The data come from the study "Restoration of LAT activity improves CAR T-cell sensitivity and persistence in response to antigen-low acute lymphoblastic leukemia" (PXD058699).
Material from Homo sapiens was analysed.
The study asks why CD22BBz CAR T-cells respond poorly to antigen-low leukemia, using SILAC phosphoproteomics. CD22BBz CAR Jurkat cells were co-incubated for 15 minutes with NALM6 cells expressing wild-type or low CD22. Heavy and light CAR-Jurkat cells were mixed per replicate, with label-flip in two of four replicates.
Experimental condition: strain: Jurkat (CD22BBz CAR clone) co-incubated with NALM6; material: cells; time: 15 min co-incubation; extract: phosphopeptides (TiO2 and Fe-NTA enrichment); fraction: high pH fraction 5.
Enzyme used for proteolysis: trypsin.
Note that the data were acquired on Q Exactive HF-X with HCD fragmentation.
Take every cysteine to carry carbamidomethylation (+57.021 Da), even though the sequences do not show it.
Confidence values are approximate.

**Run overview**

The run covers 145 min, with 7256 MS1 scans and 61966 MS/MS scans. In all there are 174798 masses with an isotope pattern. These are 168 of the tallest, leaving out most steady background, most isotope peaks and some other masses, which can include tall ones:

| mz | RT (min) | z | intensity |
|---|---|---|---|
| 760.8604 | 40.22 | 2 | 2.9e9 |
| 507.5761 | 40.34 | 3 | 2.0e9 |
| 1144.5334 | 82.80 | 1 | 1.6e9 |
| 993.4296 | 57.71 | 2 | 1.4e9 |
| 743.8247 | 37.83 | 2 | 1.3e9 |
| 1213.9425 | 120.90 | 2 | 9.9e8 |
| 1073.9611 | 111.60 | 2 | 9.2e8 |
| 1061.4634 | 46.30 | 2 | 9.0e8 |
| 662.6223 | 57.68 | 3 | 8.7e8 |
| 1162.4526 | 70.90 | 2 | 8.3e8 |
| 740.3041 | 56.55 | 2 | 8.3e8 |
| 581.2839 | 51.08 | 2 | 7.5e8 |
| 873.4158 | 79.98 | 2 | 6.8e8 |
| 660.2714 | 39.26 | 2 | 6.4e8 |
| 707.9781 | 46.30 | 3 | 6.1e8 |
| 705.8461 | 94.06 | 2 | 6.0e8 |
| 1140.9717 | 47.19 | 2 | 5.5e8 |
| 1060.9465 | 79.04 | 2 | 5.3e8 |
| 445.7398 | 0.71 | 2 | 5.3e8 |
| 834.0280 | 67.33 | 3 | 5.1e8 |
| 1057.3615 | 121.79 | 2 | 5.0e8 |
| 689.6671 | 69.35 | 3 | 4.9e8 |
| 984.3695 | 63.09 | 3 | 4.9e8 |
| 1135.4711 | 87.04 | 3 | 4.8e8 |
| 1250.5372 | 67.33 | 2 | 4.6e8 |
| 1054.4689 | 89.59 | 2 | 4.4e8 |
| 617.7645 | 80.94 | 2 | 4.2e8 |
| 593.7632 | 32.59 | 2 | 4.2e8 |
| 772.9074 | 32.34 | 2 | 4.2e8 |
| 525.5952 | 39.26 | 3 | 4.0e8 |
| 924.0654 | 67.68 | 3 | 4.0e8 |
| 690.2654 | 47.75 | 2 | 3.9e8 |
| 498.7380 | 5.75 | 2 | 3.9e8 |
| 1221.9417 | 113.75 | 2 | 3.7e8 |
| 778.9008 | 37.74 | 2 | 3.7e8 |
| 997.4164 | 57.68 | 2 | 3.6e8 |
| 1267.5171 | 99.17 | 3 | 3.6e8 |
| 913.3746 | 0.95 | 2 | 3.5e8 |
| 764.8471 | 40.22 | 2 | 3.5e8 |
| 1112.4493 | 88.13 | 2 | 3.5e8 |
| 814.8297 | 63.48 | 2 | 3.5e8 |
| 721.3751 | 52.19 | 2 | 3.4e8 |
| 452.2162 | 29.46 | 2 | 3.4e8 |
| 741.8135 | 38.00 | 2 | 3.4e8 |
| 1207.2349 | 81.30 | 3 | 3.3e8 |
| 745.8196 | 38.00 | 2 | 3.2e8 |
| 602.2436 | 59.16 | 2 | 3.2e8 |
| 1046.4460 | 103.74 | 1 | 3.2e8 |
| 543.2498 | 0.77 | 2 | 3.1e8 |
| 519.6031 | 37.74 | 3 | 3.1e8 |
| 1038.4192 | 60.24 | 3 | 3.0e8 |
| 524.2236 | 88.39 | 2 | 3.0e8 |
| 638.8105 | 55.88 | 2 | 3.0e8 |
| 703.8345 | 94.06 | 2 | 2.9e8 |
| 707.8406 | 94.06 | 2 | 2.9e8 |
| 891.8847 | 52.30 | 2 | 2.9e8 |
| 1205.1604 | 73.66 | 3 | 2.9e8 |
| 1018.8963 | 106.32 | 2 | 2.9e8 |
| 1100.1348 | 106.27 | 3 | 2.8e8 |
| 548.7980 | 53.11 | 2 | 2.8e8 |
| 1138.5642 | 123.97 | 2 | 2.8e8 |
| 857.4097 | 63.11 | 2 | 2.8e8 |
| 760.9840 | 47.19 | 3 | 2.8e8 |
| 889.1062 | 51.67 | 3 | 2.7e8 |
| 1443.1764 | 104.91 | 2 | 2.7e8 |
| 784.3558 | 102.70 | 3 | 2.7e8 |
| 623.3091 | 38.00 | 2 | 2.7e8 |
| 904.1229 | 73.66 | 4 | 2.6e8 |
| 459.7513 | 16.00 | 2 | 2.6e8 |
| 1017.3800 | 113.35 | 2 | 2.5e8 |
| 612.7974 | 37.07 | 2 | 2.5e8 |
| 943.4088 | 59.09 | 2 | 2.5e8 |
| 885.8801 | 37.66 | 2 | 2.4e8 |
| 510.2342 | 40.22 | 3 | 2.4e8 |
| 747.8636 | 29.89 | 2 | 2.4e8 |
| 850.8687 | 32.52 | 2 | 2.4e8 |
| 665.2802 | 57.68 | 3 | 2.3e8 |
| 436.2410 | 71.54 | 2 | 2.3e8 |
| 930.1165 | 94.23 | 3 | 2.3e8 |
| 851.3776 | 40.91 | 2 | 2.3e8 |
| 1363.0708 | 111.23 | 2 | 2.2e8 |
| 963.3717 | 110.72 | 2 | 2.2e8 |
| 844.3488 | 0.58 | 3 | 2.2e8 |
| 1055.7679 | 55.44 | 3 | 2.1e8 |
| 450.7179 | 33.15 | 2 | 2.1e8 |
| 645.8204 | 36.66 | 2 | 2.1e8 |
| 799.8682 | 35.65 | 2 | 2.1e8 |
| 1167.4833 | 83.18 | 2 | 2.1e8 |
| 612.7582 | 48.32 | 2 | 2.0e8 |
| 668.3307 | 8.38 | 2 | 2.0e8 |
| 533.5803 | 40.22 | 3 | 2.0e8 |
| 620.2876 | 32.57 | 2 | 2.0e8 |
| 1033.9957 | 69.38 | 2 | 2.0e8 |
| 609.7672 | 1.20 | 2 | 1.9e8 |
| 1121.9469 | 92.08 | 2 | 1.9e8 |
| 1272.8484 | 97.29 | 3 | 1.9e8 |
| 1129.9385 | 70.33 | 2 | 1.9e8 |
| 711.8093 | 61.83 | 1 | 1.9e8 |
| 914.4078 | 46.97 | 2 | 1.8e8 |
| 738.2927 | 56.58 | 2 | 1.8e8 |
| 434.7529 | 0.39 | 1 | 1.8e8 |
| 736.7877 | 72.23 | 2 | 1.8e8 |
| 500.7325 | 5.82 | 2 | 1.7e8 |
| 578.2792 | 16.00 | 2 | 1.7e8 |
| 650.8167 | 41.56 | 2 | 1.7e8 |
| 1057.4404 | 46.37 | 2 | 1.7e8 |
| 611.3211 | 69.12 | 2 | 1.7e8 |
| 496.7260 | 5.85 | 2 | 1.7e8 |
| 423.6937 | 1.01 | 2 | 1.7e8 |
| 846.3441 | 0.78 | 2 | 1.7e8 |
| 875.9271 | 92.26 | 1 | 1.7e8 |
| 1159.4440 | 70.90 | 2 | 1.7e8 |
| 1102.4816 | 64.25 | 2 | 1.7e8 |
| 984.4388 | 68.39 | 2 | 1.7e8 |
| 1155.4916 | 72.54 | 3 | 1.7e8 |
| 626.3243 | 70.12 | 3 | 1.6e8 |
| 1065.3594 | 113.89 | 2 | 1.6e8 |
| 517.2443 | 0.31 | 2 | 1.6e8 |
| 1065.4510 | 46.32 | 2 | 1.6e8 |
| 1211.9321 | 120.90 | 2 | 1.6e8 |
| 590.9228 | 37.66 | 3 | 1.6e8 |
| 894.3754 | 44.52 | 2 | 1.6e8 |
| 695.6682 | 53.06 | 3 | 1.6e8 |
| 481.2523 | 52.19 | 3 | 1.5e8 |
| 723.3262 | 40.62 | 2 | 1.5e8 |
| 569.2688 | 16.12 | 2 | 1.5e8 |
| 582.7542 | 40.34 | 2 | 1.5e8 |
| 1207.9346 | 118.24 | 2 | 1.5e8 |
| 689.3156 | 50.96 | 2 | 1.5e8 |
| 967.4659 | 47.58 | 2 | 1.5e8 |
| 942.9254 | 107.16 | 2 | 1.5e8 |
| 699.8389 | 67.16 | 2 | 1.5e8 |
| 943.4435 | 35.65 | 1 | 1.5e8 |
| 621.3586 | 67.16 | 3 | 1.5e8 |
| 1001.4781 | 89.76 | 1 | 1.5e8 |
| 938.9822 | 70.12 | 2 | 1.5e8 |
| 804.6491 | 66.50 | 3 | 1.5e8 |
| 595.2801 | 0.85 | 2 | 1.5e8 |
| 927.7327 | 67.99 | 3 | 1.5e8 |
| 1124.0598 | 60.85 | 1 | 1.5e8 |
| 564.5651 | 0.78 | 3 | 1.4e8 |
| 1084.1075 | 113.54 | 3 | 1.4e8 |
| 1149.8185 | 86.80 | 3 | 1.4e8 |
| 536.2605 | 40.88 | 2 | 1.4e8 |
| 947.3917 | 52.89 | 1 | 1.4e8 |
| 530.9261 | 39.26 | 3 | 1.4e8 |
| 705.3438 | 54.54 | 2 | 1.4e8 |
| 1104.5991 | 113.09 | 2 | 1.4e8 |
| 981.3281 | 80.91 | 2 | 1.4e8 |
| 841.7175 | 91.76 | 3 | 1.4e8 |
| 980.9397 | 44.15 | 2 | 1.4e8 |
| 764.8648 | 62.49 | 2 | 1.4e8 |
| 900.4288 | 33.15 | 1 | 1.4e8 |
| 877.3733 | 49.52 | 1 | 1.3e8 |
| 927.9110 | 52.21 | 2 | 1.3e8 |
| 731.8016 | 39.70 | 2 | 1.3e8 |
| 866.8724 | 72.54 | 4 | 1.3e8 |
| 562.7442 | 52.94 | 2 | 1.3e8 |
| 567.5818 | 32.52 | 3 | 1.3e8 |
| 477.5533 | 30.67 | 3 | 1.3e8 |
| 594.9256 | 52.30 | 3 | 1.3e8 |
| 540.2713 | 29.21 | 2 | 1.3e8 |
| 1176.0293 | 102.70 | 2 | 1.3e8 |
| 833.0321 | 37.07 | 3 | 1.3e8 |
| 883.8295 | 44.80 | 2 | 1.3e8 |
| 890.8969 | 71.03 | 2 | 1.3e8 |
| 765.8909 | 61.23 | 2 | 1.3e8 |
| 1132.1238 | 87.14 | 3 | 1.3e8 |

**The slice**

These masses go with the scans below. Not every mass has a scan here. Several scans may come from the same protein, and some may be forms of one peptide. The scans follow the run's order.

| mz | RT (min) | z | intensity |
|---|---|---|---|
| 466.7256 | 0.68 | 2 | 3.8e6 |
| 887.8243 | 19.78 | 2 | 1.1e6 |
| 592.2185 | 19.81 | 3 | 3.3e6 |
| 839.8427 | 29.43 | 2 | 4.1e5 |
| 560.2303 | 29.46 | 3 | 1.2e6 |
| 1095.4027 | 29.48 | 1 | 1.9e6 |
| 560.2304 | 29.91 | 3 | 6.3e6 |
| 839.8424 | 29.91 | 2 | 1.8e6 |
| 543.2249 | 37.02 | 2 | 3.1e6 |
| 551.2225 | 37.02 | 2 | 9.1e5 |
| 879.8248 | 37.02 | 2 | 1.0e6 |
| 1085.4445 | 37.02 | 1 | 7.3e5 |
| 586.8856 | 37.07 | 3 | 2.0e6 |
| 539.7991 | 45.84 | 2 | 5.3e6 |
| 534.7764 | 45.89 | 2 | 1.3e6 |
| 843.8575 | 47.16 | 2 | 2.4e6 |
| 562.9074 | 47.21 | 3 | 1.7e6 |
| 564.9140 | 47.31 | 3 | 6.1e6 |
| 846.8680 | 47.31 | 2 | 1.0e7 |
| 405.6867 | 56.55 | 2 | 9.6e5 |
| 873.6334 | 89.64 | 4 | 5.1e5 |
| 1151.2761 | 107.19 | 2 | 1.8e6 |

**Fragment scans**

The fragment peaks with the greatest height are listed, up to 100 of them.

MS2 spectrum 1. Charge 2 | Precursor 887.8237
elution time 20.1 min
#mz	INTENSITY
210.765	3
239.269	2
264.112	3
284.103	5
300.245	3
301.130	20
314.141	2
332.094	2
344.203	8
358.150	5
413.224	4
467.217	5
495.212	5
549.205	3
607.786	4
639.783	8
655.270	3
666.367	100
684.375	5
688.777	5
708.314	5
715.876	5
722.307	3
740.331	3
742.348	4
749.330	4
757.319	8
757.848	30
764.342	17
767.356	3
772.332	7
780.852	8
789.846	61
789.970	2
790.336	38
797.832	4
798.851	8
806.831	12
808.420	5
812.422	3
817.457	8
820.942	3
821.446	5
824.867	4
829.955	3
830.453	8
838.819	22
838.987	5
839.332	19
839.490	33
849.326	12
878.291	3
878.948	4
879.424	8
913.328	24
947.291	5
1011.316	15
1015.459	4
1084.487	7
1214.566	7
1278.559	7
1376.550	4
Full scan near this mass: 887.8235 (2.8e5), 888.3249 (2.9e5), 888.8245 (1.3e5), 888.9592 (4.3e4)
Fragment assignments: y2+ +YR[Label:13C(6)] = 344.203, y6+ = 764.342, b2+ +YH = 301.130, b3+ +G = 358.150, b4+ +H = 495.212, b8+ = 1011.316, y3-H3PO4+ = 413.224, y6-H3PO4+ = 666.367, y9-H3PO4+ = 1015.459, y12-H3PO4+ = 1376.550, y12-H3PO4++ = 688.777, b8-H3PO4+ = 913.328, a4+ = 467.217, prec-H3PO4++ = 838.819
First choice: YHGHS[Phospho]M[Oxidation]SDPGVS[Phospho]YR[Label:13C(6)] (prob. 95%); else YHGHSM[Oxidation]S[Phospho]DPGVS[Phospho]YR[Label:13C(6)] (prob. 5%)
From: Pyruvate dehydrogenase E1 component subunit alpha, somatic form, mitochondrial (PDHA1, P08559) (or a close relative)

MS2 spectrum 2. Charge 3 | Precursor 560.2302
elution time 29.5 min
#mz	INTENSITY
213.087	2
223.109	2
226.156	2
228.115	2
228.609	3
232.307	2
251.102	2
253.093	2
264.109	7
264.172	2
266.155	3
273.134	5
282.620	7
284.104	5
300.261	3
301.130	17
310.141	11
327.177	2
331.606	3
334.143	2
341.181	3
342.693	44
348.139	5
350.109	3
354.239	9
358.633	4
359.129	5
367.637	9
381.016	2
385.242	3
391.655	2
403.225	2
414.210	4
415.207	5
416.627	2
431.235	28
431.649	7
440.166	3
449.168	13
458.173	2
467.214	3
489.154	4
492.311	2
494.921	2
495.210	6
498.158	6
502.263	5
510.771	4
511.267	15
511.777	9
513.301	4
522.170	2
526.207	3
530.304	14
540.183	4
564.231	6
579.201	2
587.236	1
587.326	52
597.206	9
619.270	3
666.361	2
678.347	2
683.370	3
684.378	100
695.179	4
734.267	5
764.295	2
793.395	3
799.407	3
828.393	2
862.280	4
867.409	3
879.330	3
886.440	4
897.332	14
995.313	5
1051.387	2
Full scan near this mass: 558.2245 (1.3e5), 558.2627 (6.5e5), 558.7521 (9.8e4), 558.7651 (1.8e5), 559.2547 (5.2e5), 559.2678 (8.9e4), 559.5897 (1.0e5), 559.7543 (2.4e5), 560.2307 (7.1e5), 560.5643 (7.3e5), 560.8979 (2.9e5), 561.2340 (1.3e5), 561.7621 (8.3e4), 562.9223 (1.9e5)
Fragment assignments: y3+ +SYR[Label:13C(6)] = 431.235, y4+ +V = 530.304, y5+ +G = 587.326, y6+ +P = 684.378, y6++ = 342.693, y7+ +D = 799.407, y8+ +S = 886.440, b2+ +YH = 301.130, b4+ +GH = 495.210, b5++ +S[Phospho] = 331.606, b8+ +MSD = 995.313, b8++ = 498.158, y2-NH3+ = 327.177, y3-NH3+ = 414.210, y6-H2O+ = 666.361, b5-H3PO4+ = 564.231, b5-H3PO4++ = 282.620, b6-H3PO4++ = 348.139, b7-H2O+ = 862.280, b7-H3PO4++ = 391.655, b8-H3PO4+ = 897.332, b8-H3PO4++ = 449.168, b8-H2O++ = 489.154, b10-H3PO4++ = 526.207, a2+ = 273.134, a4+ = 467.214, int DP = 213.087, int SY-CO = 223.109, int SY = 251.102, int PGVS = 341.181
First choice: YHGHS[Phospho]MSDPGVSYR[Label:13C(6)] (prob. 99%)
From: Pyruvate dehydrogenase E1 component subunit alpha, somatic form, mitochondrial (PDHA1, P08559) (or a close relative)

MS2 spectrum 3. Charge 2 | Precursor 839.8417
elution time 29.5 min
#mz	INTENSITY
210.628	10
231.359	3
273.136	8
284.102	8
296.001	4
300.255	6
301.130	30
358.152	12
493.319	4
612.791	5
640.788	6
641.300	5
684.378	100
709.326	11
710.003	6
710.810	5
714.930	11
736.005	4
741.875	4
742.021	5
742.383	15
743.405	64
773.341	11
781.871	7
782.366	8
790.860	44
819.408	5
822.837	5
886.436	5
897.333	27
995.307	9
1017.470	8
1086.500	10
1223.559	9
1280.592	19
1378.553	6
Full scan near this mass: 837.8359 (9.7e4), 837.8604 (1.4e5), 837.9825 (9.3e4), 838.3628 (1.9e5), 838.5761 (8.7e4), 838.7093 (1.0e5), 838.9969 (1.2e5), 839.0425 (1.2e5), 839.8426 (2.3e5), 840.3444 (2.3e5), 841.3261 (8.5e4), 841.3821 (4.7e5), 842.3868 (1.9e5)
Same neutral mass as scan 2, at another charge and at about the same time. Shared peaks include that scan's b2+, b8+, y6+ and y8+.
Fragment assignments: y6+ = 684.378, y8+ +SD = 886.436, y9+ +M = 1017.470, y12+ +GHS[Phospho] = 1378.553, b2+ +YH = 301.130, b3+ +G = 358.152, b8+ = 995.307, y10-H3PO4+ = 1086.500, y11-H3PO4+ = 1223.559, y12-H3PO4+ = 1280.592, y12-H3PO4++ = 640.788, y13-H3PO4++ = 709.326, b8-H3PO4+ = 897.333, a2+ = 273.136, prec-H3PO4++ = 790.860
First choice: YHGHS[Phospho]MSDPGVSYR[Label:13C(6)] (prob. 99%)
From: Pyruvate dehydrogenase E1 component subunit alpha, somatic form, mitochondrial (PDHA1, P08559) (or a close relative)

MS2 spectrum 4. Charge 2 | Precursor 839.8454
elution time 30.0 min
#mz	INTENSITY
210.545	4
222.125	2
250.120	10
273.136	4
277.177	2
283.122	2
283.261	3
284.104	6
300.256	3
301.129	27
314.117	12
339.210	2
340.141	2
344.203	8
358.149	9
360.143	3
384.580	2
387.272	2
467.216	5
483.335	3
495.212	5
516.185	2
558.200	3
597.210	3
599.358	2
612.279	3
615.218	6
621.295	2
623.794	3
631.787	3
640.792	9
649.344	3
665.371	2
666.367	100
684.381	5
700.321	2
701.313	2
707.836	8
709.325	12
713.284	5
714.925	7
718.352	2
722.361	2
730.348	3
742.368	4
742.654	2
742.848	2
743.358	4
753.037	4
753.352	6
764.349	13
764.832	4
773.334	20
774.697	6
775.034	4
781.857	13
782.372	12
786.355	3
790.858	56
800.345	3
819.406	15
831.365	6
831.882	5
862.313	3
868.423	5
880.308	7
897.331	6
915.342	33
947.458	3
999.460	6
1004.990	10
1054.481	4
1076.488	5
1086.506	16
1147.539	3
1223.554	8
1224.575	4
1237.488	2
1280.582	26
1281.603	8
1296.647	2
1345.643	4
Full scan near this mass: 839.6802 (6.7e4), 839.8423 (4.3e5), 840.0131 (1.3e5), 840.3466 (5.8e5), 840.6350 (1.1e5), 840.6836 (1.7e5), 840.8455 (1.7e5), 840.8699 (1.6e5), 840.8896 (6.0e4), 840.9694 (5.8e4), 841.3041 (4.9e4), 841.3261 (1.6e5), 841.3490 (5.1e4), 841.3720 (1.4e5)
Against scan 1, the neutral mass is about 95.96 Da lighter. The peaks in common include that scan's b2+, b3+, b4+, y2+ and y6+. Moved by the same mass: that scan's b8+ to 915.342.
Fragment assignments: y2+ +YR[Label:13C(6)] = 344.203, y6+ = 764.349, b2+ +YH = 301.129, b3+ +G = 358.149, b4+ +H = 495.212, b6+ +SM = 713.284, b8+ +SD = 915.342, y6-H3PO4+ = 666.367, y8-H3PO4+ = 868.423, y9-H3PO4+ = 999.460, y10-H3PO4+ = 1086.506, y11-H3PO4+ = 1223.554, y11-H3PO4++ = 612.279, y12-H3PO4+ = 1280.582, y12-H3PO4++ = 640.792, y13-H3PO4++ = 709.325, b2-H2O+ = 283.122, b3-H2O+ = 340.141, b8-H2O+ = 897.331, a2+ = 273.136, a4+ = 467.216, prec-H3PO4++ = 790.858
First choice: YHGHSMSDPGVS[Phospho]YR[Label:13C(6)] (prob. 99%)
From: Pyruvate dehydrogenase E1 component subunit alpha, somatic form, mitochondrial (PDHA1, P08559) (or a close relative)

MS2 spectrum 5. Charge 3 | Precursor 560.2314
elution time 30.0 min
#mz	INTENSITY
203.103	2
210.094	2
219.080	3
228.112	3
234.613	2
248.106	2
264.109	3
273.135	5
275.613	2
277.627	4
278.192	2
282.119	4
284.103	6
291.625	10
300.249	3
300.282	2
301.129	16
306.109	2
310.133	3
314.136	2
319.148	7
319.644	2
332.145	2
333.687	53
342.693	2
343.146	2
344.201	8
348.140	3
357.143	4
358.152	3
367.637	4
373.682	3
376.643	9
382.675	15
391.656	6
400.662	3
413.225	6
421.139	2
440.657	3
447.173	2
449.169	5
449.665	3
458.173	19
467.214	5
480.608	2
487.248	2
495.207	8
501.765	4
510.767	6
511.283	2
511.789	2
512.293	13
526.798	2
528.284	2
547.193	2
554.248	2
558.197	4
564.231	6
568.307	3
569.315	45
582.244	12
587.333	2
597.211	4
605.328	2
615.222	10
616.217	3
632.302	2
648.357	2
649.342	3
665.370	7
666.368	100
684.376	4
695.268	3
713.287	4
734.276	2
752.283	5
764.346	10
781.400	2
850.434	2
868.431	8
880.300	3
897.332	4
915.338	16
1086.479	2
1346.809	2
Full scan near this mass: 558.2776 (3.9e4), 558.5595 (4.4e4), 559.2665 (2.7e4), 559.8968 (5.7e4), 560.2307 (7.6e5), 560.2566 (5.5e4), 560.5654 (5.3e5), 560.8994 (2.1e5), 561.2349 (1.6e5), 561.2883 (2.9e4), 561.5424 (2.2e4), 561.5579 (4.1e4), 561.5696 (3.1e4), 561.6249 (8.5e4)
The same neutral mass as scan 4, in a different charge state and at about the same time. Recurring here: scan 4's b2+, b3+, b4+, b6+, b8+, y2+ and y6+.
Fragment assignments: y2+ +YR[Label:13C(6)] = 344.201, y6+ = 764.346, y6++ = 382.675, b2+ +YH = 301.129, b3+ +G = 358.152, b4+ +H = 495.207, b4++ = 248.106, b5+ +S = 582.244, b5++ = 291.625, b6+ +M = 713.287, b6++ = 357.143, b7++ +S = 400.662, b8+ +D = 915.338, b8++ = 458.173, y3-H3PO4+ = 413.225, y4-H3PO4+ = 512.293, y5-H3PO4+ = 569.315, y6-H3PO4+ = 666.368, y6-H3PO4++ = 333.687, y7-H3PO4+ = 781.400, y8-H3PO4+ = 868.431, y10-H3PO4+ = 1086.479, b5-H2O+ = 564.231, b6-H2O+ = 695.268, b6-H2O++ = 348.140, b7-H2O++ = 391.656, b8-H2O+ = 897.332, b8-H2O++ = 449.169, a2+ = 273.135, a4+ = 467.214, a5+ = 554.248, int SM = 219.080, int GHS-H2O = 264.109, int GHS = 282.119, int SMS = 306.109, int HGH = 332.145, int SMSD = 421.139
First choice: YHGHSMSDPGVS[Phospho]YR[Label:13C(6)] (prob. 99%)
From: Pyruvate dehydrogenase E1 component subunit alpha, somatic form, mitochondrial (PDHA1, P08559) (or a close relative)

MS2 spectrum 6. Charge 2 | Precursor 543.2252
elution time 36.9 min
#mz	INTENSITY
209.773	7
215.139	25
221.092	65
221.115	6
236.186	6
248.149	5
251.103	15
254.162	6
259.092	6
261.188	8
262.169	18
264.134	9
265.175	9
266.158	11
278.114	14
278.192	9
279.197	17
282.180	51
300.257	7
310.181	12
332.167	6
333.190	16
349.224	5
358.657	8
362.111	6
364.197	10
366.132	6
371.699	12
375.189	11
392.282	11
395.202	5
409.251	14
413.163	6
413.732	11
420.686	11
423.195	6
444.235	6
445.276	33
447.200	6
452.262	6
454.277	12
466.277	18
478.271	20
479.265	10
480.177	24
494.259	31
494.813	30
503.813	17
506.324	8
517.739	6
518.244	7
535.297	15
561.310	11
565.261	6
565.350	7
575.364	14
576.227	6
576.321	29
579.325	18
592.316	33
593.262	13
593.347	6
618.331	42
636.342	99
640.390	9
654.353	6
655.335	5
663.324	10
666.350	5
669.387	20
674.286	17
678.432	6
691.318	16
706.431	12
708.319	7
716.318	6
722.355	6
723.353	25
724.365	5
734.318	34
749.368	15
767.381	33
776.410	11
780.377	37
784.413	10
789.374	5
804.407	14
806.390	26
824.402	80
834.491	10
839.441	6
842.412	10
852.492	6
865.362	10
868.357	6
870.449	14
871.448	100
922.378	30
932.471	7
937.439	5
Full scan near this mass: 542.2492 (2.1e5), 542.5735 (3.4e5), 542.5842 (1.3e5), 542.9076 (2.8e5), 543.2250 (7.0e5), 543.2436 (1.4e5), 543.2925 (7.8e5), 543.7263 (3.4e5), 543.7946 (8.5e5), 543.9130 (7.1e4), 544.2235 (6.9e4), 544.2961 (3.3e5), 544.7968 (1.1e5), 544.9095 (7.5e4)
Fragment assignments: y2+ +ER[Label:13C(6)] = 310.181, y3+ +V = 409.251, y6+ +GTS[Phospho] = 734.318, y7+ +M = 865.362, y8+ +G = 922.378, b2+ +YG = 221.092, y4-H3PO4+ = 478.271, y5-H3PO4+ = 579.325, y6-H3PO4+ = 636.342, y6-H2O++ = 358.657, y7-H3PO4+ = 767.381, y8-H3PO4+ = 824.402
First choice: YGMGTS[Phospho]VER[Label:13C(6)] (prob. 95%)
From: Pyruvate dehydrogenase E1 component subunit alpha, somatic form, mitochondrial (PDHA1, P08559)

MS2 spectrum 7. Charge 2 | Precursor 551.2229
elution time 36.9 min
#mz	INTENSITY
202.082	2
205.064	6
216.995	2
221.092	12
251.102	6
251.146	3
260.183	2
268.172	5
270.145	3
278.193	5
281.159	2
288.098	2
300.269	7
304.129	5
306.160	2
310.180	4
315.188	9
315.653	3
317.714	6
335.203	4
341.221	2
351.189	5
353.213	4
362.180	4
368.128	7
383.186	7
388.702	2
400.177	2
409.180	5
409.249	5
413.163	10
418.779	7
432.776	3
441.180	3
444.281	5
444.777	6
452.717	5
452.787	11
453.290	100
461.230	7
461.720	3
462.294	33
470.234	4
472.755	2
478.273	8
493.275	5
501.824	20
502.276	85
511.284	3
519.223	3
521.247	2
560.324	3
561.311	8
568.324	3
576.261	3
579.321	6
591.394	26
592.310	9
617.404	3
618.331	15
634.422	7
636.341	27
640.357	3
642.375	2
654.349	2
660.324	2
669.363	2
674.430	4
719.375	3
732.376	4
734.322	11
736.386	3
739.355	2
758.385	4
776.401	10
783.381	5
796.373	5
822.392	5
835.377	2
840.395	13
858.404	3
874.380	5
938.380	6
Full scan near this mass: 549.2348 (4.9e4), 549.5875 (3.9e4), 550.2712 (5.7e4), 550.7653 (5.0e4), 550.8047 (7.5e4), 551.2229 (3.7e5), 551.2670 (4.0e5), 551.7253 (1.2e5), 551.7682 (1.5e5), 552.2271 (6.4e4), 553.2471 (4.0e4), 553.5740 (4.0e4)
Against scan 6, the neutral mass is about 16.00 Da heavier. Shared peaks include scan 6's b2+, y2+, y3+ and y6+. Shifted by that mass: scan 6's y8+ to 938.380.
Fragment assignments: y2+ +ER[Label:13C(6)] = 310.180, y3+ +V = 409.249, y6+ +GTS[Phospho] = 734.322, y7++ +M[Oxidation] = 441.180, y8+ +G = 938.380, b2+ +YG = 221.092, b3+ +M[Oxidation] = 368.128, y4-H3PO4+ = 478.273, y5-H3PO4+ = 579.321, y6-H3PO4+ = 636.341, y7-H3PO4+ = 783.381, y7-CH4SO++ = 409.180, y8-H3PO4+ = 840.395, y8-CH4SO+ = 874.380, b3-CH4SO+ = 304.129, prec-CH4SO++ = 519.223
First choice: YGM[Oxidation]GTS[Phospho]VER[Label:13C(6)] (prob. 90%); else YGM[Oxidation]GT[Phospho]SVER[Label:13C(6)] (prob. 10%)
From: Pyruvate dehydrogenase E1 component subunit alpha, somatic form, mitochondrial (PDHA1, P08559)

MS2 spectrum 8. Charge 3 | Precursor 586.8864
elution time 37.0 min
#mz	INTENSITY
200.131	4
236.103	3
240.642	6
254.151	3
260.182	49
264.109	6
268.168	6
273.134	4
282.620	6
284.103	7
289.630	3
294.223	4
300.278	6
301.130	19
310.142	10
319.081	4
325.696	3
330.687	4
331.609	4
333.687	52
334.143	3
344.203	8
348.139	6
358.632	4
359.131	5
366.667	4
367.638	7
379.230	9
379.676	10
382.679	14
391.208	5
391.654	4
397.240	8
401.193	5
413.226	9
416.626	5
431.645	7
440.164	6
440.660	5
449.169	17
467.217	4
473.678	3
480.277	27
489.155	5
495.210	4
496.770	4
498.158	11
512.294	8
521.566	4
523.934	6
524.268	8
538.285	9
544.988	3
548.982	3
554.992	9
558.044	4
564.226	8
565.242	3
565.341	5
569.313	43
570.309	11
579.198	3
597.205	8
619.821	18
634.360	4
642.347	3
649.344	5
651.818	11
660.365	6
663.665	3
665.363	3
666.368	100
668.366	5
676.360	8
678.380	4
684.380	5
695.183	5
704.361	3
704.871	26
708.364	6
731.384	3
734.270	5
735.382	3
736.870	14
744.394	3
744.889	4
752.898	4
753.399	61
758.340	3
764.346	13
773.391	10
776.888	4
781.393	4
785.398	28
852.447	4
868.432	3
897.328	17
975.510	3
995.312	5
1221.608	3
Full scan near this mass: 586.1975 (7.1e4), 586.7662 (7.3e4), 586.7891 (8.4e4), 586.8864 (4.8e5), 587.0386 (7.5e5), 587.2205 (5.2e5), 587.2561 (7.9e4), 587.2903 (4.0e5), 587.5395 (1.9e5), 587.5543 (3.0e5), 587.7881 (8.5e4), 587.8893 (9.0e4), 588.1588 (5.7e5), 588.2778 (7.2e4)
Relative to scan 4, this peptide measures about 79.96 Da heavier. Shared peaks include that scan's b2+, b4+, y2+ and y6+. Moved by the same mass: that scan's b8+ to 995.312.
Fragment assignments: y2+ +YR[Label:13C(6)] = 344.203, y6+ = 764.346, y6++ = 382.679, b2+ +YH = 301.130, b4+ +GH = 495.210, b5++ +S[Phospho] = 331.609, b8+ +MSD = 995.312, b8++ = 498.158, y3-H3PO4+ = 413.226, y4-H3PO4+ = 512.294, y5-H3PO4+ = 569.313, y6-H3PO4+ = 666.368, y6-H3PO4++ = 333.687, y7-H3PO4+ = 781.393, y8-H3PO4+ = 868.432, b5-H3PO4+ = 564.226, b5-H3PO4++ = 282.620, b6-H3PO4++ = 348.139, b7-H3PO4++ = 391.654, b7-H2O++ = 431.645, b8-H3PO4+ = 897.328, b8-H3PO4++ = 449.169, b8-H2O++ = 489.155, a2+ = 273.134, a4+ = 467.217, int PGV = 254.151
First choice: YHGHS[Phospho]MSDPGVS[Phospho]YR[Label:13C(6)] (prob. 99%)
From: Pyruvate dehydrogenase E1 component subunit alpha, somatic form, mitochondrial (PDHA1, P08559) (or a close relative)

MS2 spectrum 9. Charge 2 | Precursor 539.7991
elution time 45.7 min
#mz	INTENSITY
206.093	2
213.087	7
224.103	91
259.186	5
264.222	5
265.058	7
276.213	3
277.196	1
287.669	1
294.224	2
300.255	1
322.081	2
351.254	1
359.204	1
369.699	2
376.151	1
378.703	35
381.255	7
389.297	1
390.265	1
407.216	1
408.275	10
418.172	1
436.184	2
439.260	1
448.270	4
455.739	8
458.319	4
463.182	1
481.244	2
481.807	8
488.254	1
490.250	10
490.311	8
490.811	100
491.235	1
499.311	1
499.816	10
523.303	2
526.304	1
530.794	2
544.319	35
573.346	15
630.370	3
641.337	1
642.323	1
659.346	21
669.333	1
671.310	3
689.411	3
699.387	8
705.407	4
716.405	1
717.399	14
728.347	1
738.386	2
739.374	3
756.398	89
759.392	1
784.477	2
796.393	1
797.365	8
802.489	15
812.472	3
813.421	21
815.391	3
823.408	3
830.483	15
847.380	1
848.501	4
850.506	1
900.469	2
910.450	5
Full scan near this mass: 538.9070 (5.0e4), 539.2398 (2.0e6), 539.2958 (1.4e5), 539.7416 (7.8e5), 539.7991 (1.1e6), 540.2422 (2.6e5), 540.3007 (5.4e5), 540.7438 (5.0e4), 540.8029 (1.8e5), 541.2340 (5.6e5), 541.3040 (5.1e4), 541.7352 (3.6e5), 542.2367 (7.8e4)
Fragment assignments: y2+ +LK[Label:2H(4)] = 264.222, y3+ +S = 351.254, y4+ +G = 408.275, y5+ +D = 523.303, b2+ +IR[Label:13C(6)] = 276.213, b3+ +L = 389.297, b6+ +S[Phospho]DG = 728.347, y4-H2O+ = 390.265, y7-H3PO4+ = 705.407, b2-NH3+ = 259.186, b4-H3PO4+ = 458.319, b5-H3PO4+ = 573.346, b6-H3PO4+ = 630.370, b7-H3PO4+ = 717.399, b7-H2O+ = 797.365, b7-H3PO4++ = 359.204, b8-H3PO4+ = 830.483, b8-H2O+ = 910.450, prec-H3PO4++ = 490.811, prec-H2O++ = 530.794
First choice: IR[Label:13C(6)]LS[Phospho]DGSLK[Label:2H(4)] (prob. 99%)
From: General transcription factor 3C polypeptide 2 (GTF3C2, Q8WUA4)

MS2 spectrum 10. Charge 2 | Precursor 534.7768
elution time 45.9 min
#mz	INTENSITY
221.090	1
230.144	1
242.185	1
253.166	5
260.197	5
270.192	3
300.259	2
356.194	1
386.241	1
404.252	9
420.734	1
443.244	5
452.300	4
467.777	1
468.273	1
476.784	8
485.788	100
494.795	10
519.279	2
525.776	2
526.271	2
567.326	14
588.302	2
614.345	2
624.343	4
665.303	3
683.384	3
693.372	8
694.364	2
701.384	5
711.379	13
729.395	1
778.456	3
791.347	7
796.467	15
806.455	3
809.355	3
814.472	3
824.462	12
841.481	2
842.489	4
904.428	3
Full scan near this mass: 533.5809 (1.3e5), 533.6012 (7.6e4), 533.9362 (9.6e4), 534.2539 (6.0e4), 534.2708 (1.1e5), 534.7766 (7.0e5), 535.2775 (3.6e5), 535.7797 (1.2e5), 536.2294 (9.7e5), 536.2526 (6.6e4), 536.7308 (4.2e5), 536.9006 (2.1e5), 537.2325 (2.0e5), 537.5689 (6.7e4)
Fragment assignments: y2+ +LK = 260.197, y4+ +GS = 404.252, y5+ +D = 519.279, b2+ +IR = 270.192, b5+ +LS[Phospho]D = 665.303, b7+ +GS = 809.355, y2-H2O+ = 242.185, y4-H2O+ = 386.241, y6-H3PO4+ = 588.302, y7-H3PO4+ = 701.384, b2-NH3+ = 253.166, b4-H3PO4+ = 452.300, b5-H3PO4+ = 567.326, b6-H3PO4+ = 624.343, b7-H3PO4+ = 711.379, b7-H2O+ = 791.347, b7-H3PO4++ = 356.194, b8-H3PO4+ = 824.462, b8-H2O+ = 904.428, prec-H3PO4++ = 485.788, prec-H2O++ = 525.776
First choice: IRLS[Phospho]DGSLK (prob. 99%)
From: General transcription factor 3C polypeptide 2 (GTF3C2, Q8WUA4)

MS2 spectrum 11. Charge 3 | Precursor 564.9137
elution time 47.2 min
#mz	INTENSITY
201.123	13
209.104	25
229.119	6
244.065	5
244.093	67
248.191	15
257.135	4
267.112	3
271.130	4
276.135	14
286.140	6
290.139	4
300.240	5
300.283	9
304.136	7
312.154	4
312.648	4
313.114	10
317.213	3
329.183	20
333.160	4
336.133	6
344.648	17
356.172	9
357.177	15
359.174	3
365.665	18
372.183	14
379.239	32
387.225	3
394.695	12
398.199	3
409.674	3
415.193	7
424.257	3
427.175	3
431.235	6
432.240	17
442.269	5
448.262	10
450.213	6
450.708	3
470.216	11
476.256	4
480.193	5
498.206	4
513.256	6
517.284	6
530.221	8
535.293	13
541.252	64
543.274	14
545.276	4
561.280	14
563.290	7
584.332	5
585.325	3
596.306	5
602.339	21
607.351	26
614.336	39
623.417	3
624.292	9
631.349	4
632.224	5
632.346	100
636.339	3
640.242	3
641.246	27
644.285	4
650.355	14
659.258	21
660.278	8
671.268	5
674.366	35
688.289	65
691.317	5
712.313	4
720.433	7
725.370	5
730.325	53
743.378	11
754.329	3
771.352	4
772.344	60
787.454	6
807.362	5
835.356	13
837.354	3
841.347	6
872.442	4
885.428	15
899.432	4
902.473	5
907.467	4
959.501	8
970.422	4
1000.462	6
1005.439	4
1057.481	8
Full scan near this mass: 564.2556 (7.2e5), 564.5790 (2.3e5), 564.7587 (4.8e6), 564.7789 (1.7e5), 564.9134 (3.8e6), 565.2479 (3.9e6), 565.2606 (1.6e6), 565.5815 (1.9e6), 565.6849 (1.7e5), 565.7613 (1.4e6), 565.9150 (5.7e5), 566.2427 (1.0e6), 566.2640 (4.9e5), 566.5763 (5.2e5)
Fragment assignments: y3+ +PTR[Label:13C(6)] = 379.239, y6+ +PSS[Phospho] = 730.325, y6++ = 365.665, b2+ +AH = 209.104, b3+ +F = 356.172, b4+ +N = 470.216, b5+ +A = 541.252, b5++ = 271.130, b6+ +M[Oxidation] = 688.289, b6++ = 344.648, b7+ +F = 835.356, y4-H3PO4+ = 448.262, y5-H3PO4+ = 535.293, y6-H3PO4+ = 632.346, y6-H2O+ = 712.313, y8-H3PO4+ = 907.467, y11-H2O++ = 660.278, b6-CH4SO+ = 624.292, b6-NH3+ = 671.268, b6-NH3++ = 336.133, a5+ = 513.256, a7+ = 807.362, int FNAM[Oxidation] = 480.193
First choice: AHFNAM[Oxidation]FQPSS[Phospho]PTR[Label:13C(6)] (prob. 95%)
From: General transcription factor 3C polypeptide 2 (GTF3C2, Q8WUA4)

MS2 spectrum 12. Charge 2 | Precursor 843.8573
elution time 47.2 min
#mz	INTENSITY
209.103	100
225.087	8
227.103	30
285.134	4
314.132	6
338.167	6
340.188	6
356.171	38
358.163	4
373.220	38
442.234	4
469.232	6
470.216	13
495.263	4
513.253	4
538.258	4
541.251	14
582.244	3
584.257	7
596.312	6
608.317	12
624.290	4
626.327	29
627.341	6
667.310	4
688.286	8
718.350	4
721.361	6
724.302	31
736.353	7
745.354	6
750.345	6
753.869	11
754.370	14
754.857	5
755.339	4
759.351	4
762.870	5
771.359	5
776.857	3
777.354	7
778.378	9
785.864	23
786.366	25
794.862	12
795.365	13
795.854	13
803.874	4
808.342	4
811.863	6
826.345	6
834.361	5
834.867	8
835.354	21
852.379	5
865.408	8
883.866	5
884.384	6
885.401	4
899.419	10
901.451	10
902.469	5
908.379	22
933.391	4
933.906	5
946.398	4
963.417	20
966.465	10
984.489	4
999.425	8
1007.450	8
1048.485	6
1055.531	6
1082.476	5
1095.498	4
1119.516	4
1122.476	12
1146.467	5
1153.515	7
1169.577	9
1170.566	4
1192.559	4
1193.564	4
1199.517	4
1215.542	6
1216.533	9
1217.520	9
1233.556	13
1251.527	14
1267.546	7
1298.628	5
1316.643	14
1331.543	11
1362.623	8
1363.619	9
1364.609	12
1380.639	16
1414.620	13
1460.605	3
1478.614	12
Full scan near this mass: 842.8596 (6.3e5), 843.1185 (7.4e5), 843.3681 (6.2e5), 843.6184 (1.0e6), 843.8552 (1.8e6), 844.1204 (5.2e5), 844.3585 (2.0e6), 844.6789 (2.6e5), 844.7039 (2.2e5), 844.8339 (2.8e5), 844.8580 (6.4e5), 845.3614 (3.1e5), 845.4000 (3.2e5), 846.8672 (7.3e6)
Against scan 11, this peptide measures about 6.02 Da lighter. Recurring here: that scan's b2+, b3+, b4+, b5+, b6+ and b7+. Shifted by that mass: that scan's y3+ to 373.220, y6+ to 724.302.
Fragment assignments: y3+ +PTR = 373.220, y6+ +PSS[Phospho] = 724.302, y8+ +FQ = 999.425, y9+ +M[Oxidation] = 1146.467, y11+ +NA = 1331.543, y12+ +F = 1478.614, y13++ +H = 808.342, b2+ +AH = 209.103, b3+ +F = 356.171, b4+ +N = 470.216, b5+ +A = 541.251, b6+ +M[Oxidation] = 688.286, b7+ +F = 835.354, b8+ +Q = 963.417, y6-H3PO4+ = 626.327, y7-H2O+ = 834.361, y8-H3PO4+ = 901.451, y9-H3PO4+ = 1048.485, y10-H3PO4+ = 1119.516, y11-H3PO4+ = 1233.556, y11-CH4SO+ = 1267.546, y12-H3PO4+ = 1380.639, y12-H2O+ = 1460.605, y13-H3PO4++ = 759.351, b6-CH4SO+ = 624.290, b7-CH4SO+ = 771.359, b8-CH4SO+ = 899.419, b8-NH3+ = 946.398, b11-H3PO4+ = 1216.533, b13-H3PO4+ = 1414.620, a5+ = 513.253, prec-H3PO4++ = 794.862, prec-CH4SO++ = 811.863, int HF = 285.134, prec-H3PO4++ iso1 = 795.365
First choice: AHFNAM[Oxidation]FQPSS[Phospho]PTR (prob. 95%)
From: General transcription factor 3C polypeptide 2 (GTF3C2, Q8WUA4)

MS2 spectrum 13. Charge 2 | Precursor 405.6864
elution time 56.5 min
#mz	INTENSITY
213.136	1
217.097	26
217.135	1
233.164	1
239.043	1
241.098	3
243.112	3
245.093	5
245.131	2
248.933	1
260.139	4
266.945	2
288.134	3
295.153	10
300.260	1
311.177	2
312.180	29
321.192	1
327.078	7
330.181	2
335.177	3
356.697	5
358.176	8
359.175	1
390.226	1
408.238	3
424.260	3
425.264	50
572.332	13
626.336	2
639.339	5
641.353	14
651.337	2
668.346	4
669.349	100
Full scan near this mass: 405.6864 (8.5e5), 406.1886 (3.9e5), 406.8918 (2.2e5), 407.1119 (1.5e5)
Fragment assignments: nothing assigned
First choice: no reliable match

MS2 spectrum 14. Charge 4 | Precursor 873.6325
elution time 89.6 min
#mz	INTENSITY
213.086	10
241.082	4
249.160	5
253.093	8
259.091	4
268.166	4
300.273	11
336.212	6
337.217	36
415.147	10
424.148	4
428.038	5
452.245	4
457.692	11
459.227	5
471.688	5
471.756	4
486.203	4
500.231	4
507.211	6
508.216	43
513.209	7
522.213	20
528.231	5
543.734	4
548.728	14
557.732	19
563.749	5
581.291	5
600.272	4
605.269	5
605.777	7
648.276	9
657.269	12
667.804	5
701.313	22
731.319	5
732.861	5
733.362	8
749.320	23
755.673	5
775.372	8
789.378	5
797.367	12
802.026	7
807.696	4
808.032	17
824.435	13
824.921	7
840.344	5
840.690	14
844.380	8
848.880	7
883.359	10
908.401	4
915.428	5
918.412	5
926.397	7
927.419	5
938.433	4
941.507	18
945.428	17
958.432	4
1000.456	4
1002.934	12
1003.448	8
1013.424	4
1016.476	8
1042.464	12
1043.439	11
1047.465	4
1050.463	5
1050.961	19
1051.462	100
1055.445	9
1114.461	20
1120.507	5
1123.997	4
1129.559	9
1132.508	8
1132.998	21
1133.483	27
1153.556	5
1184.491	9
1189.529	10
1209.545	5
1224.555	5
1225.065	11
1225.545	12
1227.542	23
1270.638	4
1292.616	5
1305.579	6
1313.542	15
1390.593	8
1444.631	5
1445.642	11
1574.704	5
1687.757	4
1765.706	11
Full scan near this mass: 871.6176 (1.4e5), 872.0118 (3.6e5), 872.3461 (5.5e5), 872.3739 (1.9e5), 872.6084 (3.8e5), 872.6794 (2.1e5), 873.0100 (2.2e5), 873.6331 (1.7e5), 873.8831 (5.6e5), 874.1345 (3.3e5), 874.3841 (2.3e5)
Fragment assignments: y2+ +WK[Label:2H(4)] = 337.217, y3+ +D = 452.245, y4+ +E = 581.291, y6+ +SE = 797.367, y7+ +E = 926.397, y8+ +E = 1055.445, y8++ = 528.231, y9+ +E = 1184.491, y10+ +E = 1313.542, y10++ = 657.269, y11+ +K[Label:2H(4)] = 1445.642, y12+ +E = 1574.704, y13+ +L = 1687.757, y13++ = 844.380, y15++ +SD = 945.428, y16++ +D = 1002.934, y17++ +P = 1051.462, y17+++ = 701.313, y18++ +Y = 1132.998, y18+++ = 755.673, y19++ +L = 1189.529, y20++ +A = 1225.065, b7++ = 424.148, b9+ +PV = 1043.439, b9++ = 522.213, b10+ +A = 1114.461, b10++ = 557.732, b11+ +L = 1227.542, b12+ +Y = 1390.593, y7-H2O+ = 908.401, y17-H2O++ = 1042.464, y18-H2O++ = 1123.997, b6-H3PO4+ = 648.276, b7-H3PO4+ = 749.320, b7-H2O++ = 415.147, b9-H2O++ = 513.209, b10-H3PO4+ = 1016.476, b10-H2O++ = 548.728, b11-H3PO4+ = 1129.559, b11-H2O+ = 1209.545, b11-H2O++ = 605.269, b12-H3PO4+ = 1292.616, int PD = 213.086, int EE-H2O = 241.082, int EE = 259.091, int PVA = 268.166, b11-H2O++ iso1 = 605.777
First choice: T[Phospho]PDTNHTPVALYPDSDLEK[Label:2H(4)]EEEESEEDWK[Label:2H(4)] (prob. 75%); else TPDTNHT[Phospho]PVALYPDSDLEK[Label:2H(4)]EEEESEEDWK[Label:2H(4)] (prob. 15%); else TPDT[Phospho]NHTPVALYPDSDLEK[Label:2H(4)]EEEESEEDWK[Label:2H(4)] (prob. 10%)
From: NF-kappa-B inhibitor beta (NFKBIB, Q15653)

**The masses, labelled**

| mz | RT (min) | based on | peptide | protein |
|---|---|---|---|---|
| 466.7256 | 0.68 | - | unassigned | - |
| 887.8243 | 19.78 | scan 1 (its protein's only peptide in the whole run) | YHGHS[Phospho]M[Oxidation]SDPGVS[Phospho]YR[Label:13C(6)] (site uncertain) | PDHA1 (or a close relative) (rests on one peptide) |
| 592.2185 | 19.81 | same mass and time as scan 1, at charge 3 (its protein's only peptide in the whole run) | YHGHS[Phospho]M[Oxidation]SDPGVS[Phospho]YR[Label:13C(6)] (site uncertain) | PDHA1 (or a close relative) (rests on one peptide) |
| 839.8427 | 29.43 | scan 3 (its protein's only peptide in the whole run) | YHGHS[Phospho]MSDPGVSYR[Label:13C(6)] | PDHA1 (or a close relative) (rests on one peptide) |
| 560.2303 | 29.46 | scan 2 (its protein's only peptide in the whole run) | YHGHS[Phospho]MSDPGVSYR[Label:13C(6)] | PDHA1 (or a close relative) (rests on one peptide) |
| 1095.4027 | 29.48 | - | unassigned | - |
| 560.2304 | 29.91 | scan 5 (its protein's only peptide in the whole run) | YHGHSMSDPGVS[Phospho]YR[Label:13C(6)] | PDHA1 (or a close relative) (rests on one peptide) |
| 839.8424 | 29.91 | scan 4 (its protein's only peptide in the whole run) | YHGHSMSDPGVS[Phospho]YR[Label:13C(6)] | PDHA1 (or a close relative) (rests on one peptide) |
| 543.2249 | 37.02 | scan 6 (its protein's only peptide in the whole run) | YGMGTS[Phospho]VER[Label:13C(6)] | PDHA1 (rests on one peptide) |
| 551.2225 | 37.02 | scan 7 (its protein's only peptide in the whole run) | YGM[Oxidation]GTS[Phospho]VER[Label:13C(6)] (site uncertain) | PDHA1 (rests on one peptide) |
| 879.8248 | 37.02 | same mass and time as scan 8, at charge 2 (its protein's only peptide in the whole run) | YHGHS[Phospho]MSDPGVS[Phospho]YR[Label:13C(6)] | PDHA1 (or a close relative) (rests on one peptide) |
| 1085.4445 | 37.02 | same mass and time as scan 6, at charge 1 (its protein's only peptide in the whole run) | YGMGTS[Phospho]VER[Label:13C(6)] | PDHA1 (rests on one peptide) |
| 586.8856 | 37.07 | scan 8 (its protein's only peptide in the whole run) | YHGHS[Phospho]MSDPGVS[Phospho]YR[Label:13C(6)] | PDHA1 (or a close relative) (rests on one peptide) |
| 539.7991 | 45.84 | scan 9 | IR[Label:13C(6)]LS[Phospho]DGSLK[Label:2H(4)] | GTF3C2 |
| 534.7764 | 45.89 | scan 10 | IRLS[Phospho]DGSLK | GTF3C2 |
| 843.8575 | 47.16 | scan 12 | AHFNAM[Oxidation]FQPSS[Phospho]PTR | GTF3C2 |
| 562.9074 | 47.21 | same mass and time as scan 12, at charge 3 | AHFNAM[Oxidation]FQPSS[Phospho]PTR | GTF3C2 |
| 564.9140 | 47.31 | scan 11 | AHFNAM[Oxidation]FQPSS[Phospho]PTR[Label:13C(6)] | GTF3C2 |
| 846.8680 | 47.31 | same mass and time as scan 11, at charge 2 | AHFNAM[Oxidation]FQPSS[Phospho]PTR[Label:13C(6)] | GTF3C2 |
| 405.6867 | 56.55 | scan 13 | unassigned | - |
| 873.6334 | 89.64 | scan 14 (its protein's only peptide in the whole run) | T[Phospho]PDTNHTPVALYPDSDLEK[Label:2H(4)]EEEESEEDWK[Label:2H(4)] (site uncertain) | NFKBIB (rests on one peptide) |
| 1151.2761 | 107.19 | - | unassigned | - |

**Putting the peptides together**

- Scans 1, 2, 3, 4, 5, 6, 7 and 8: 2 peptides of Pyruvate dehydrogenase E1 component subunit alpha, somatic form, mitochondrial (PDHA1, P08559). These scans cover residues 227-235 and 289-302 of its 390 residues. 1 of the peptides could also come from a close relative.
- Scans 9, 10, 11 and 12: 2 peptides of General transcription factor 3C polypeptide 2 (GTF3C2, Q8WUA4). These scans cover residues 594-602 and 883-896 of its 911 residues.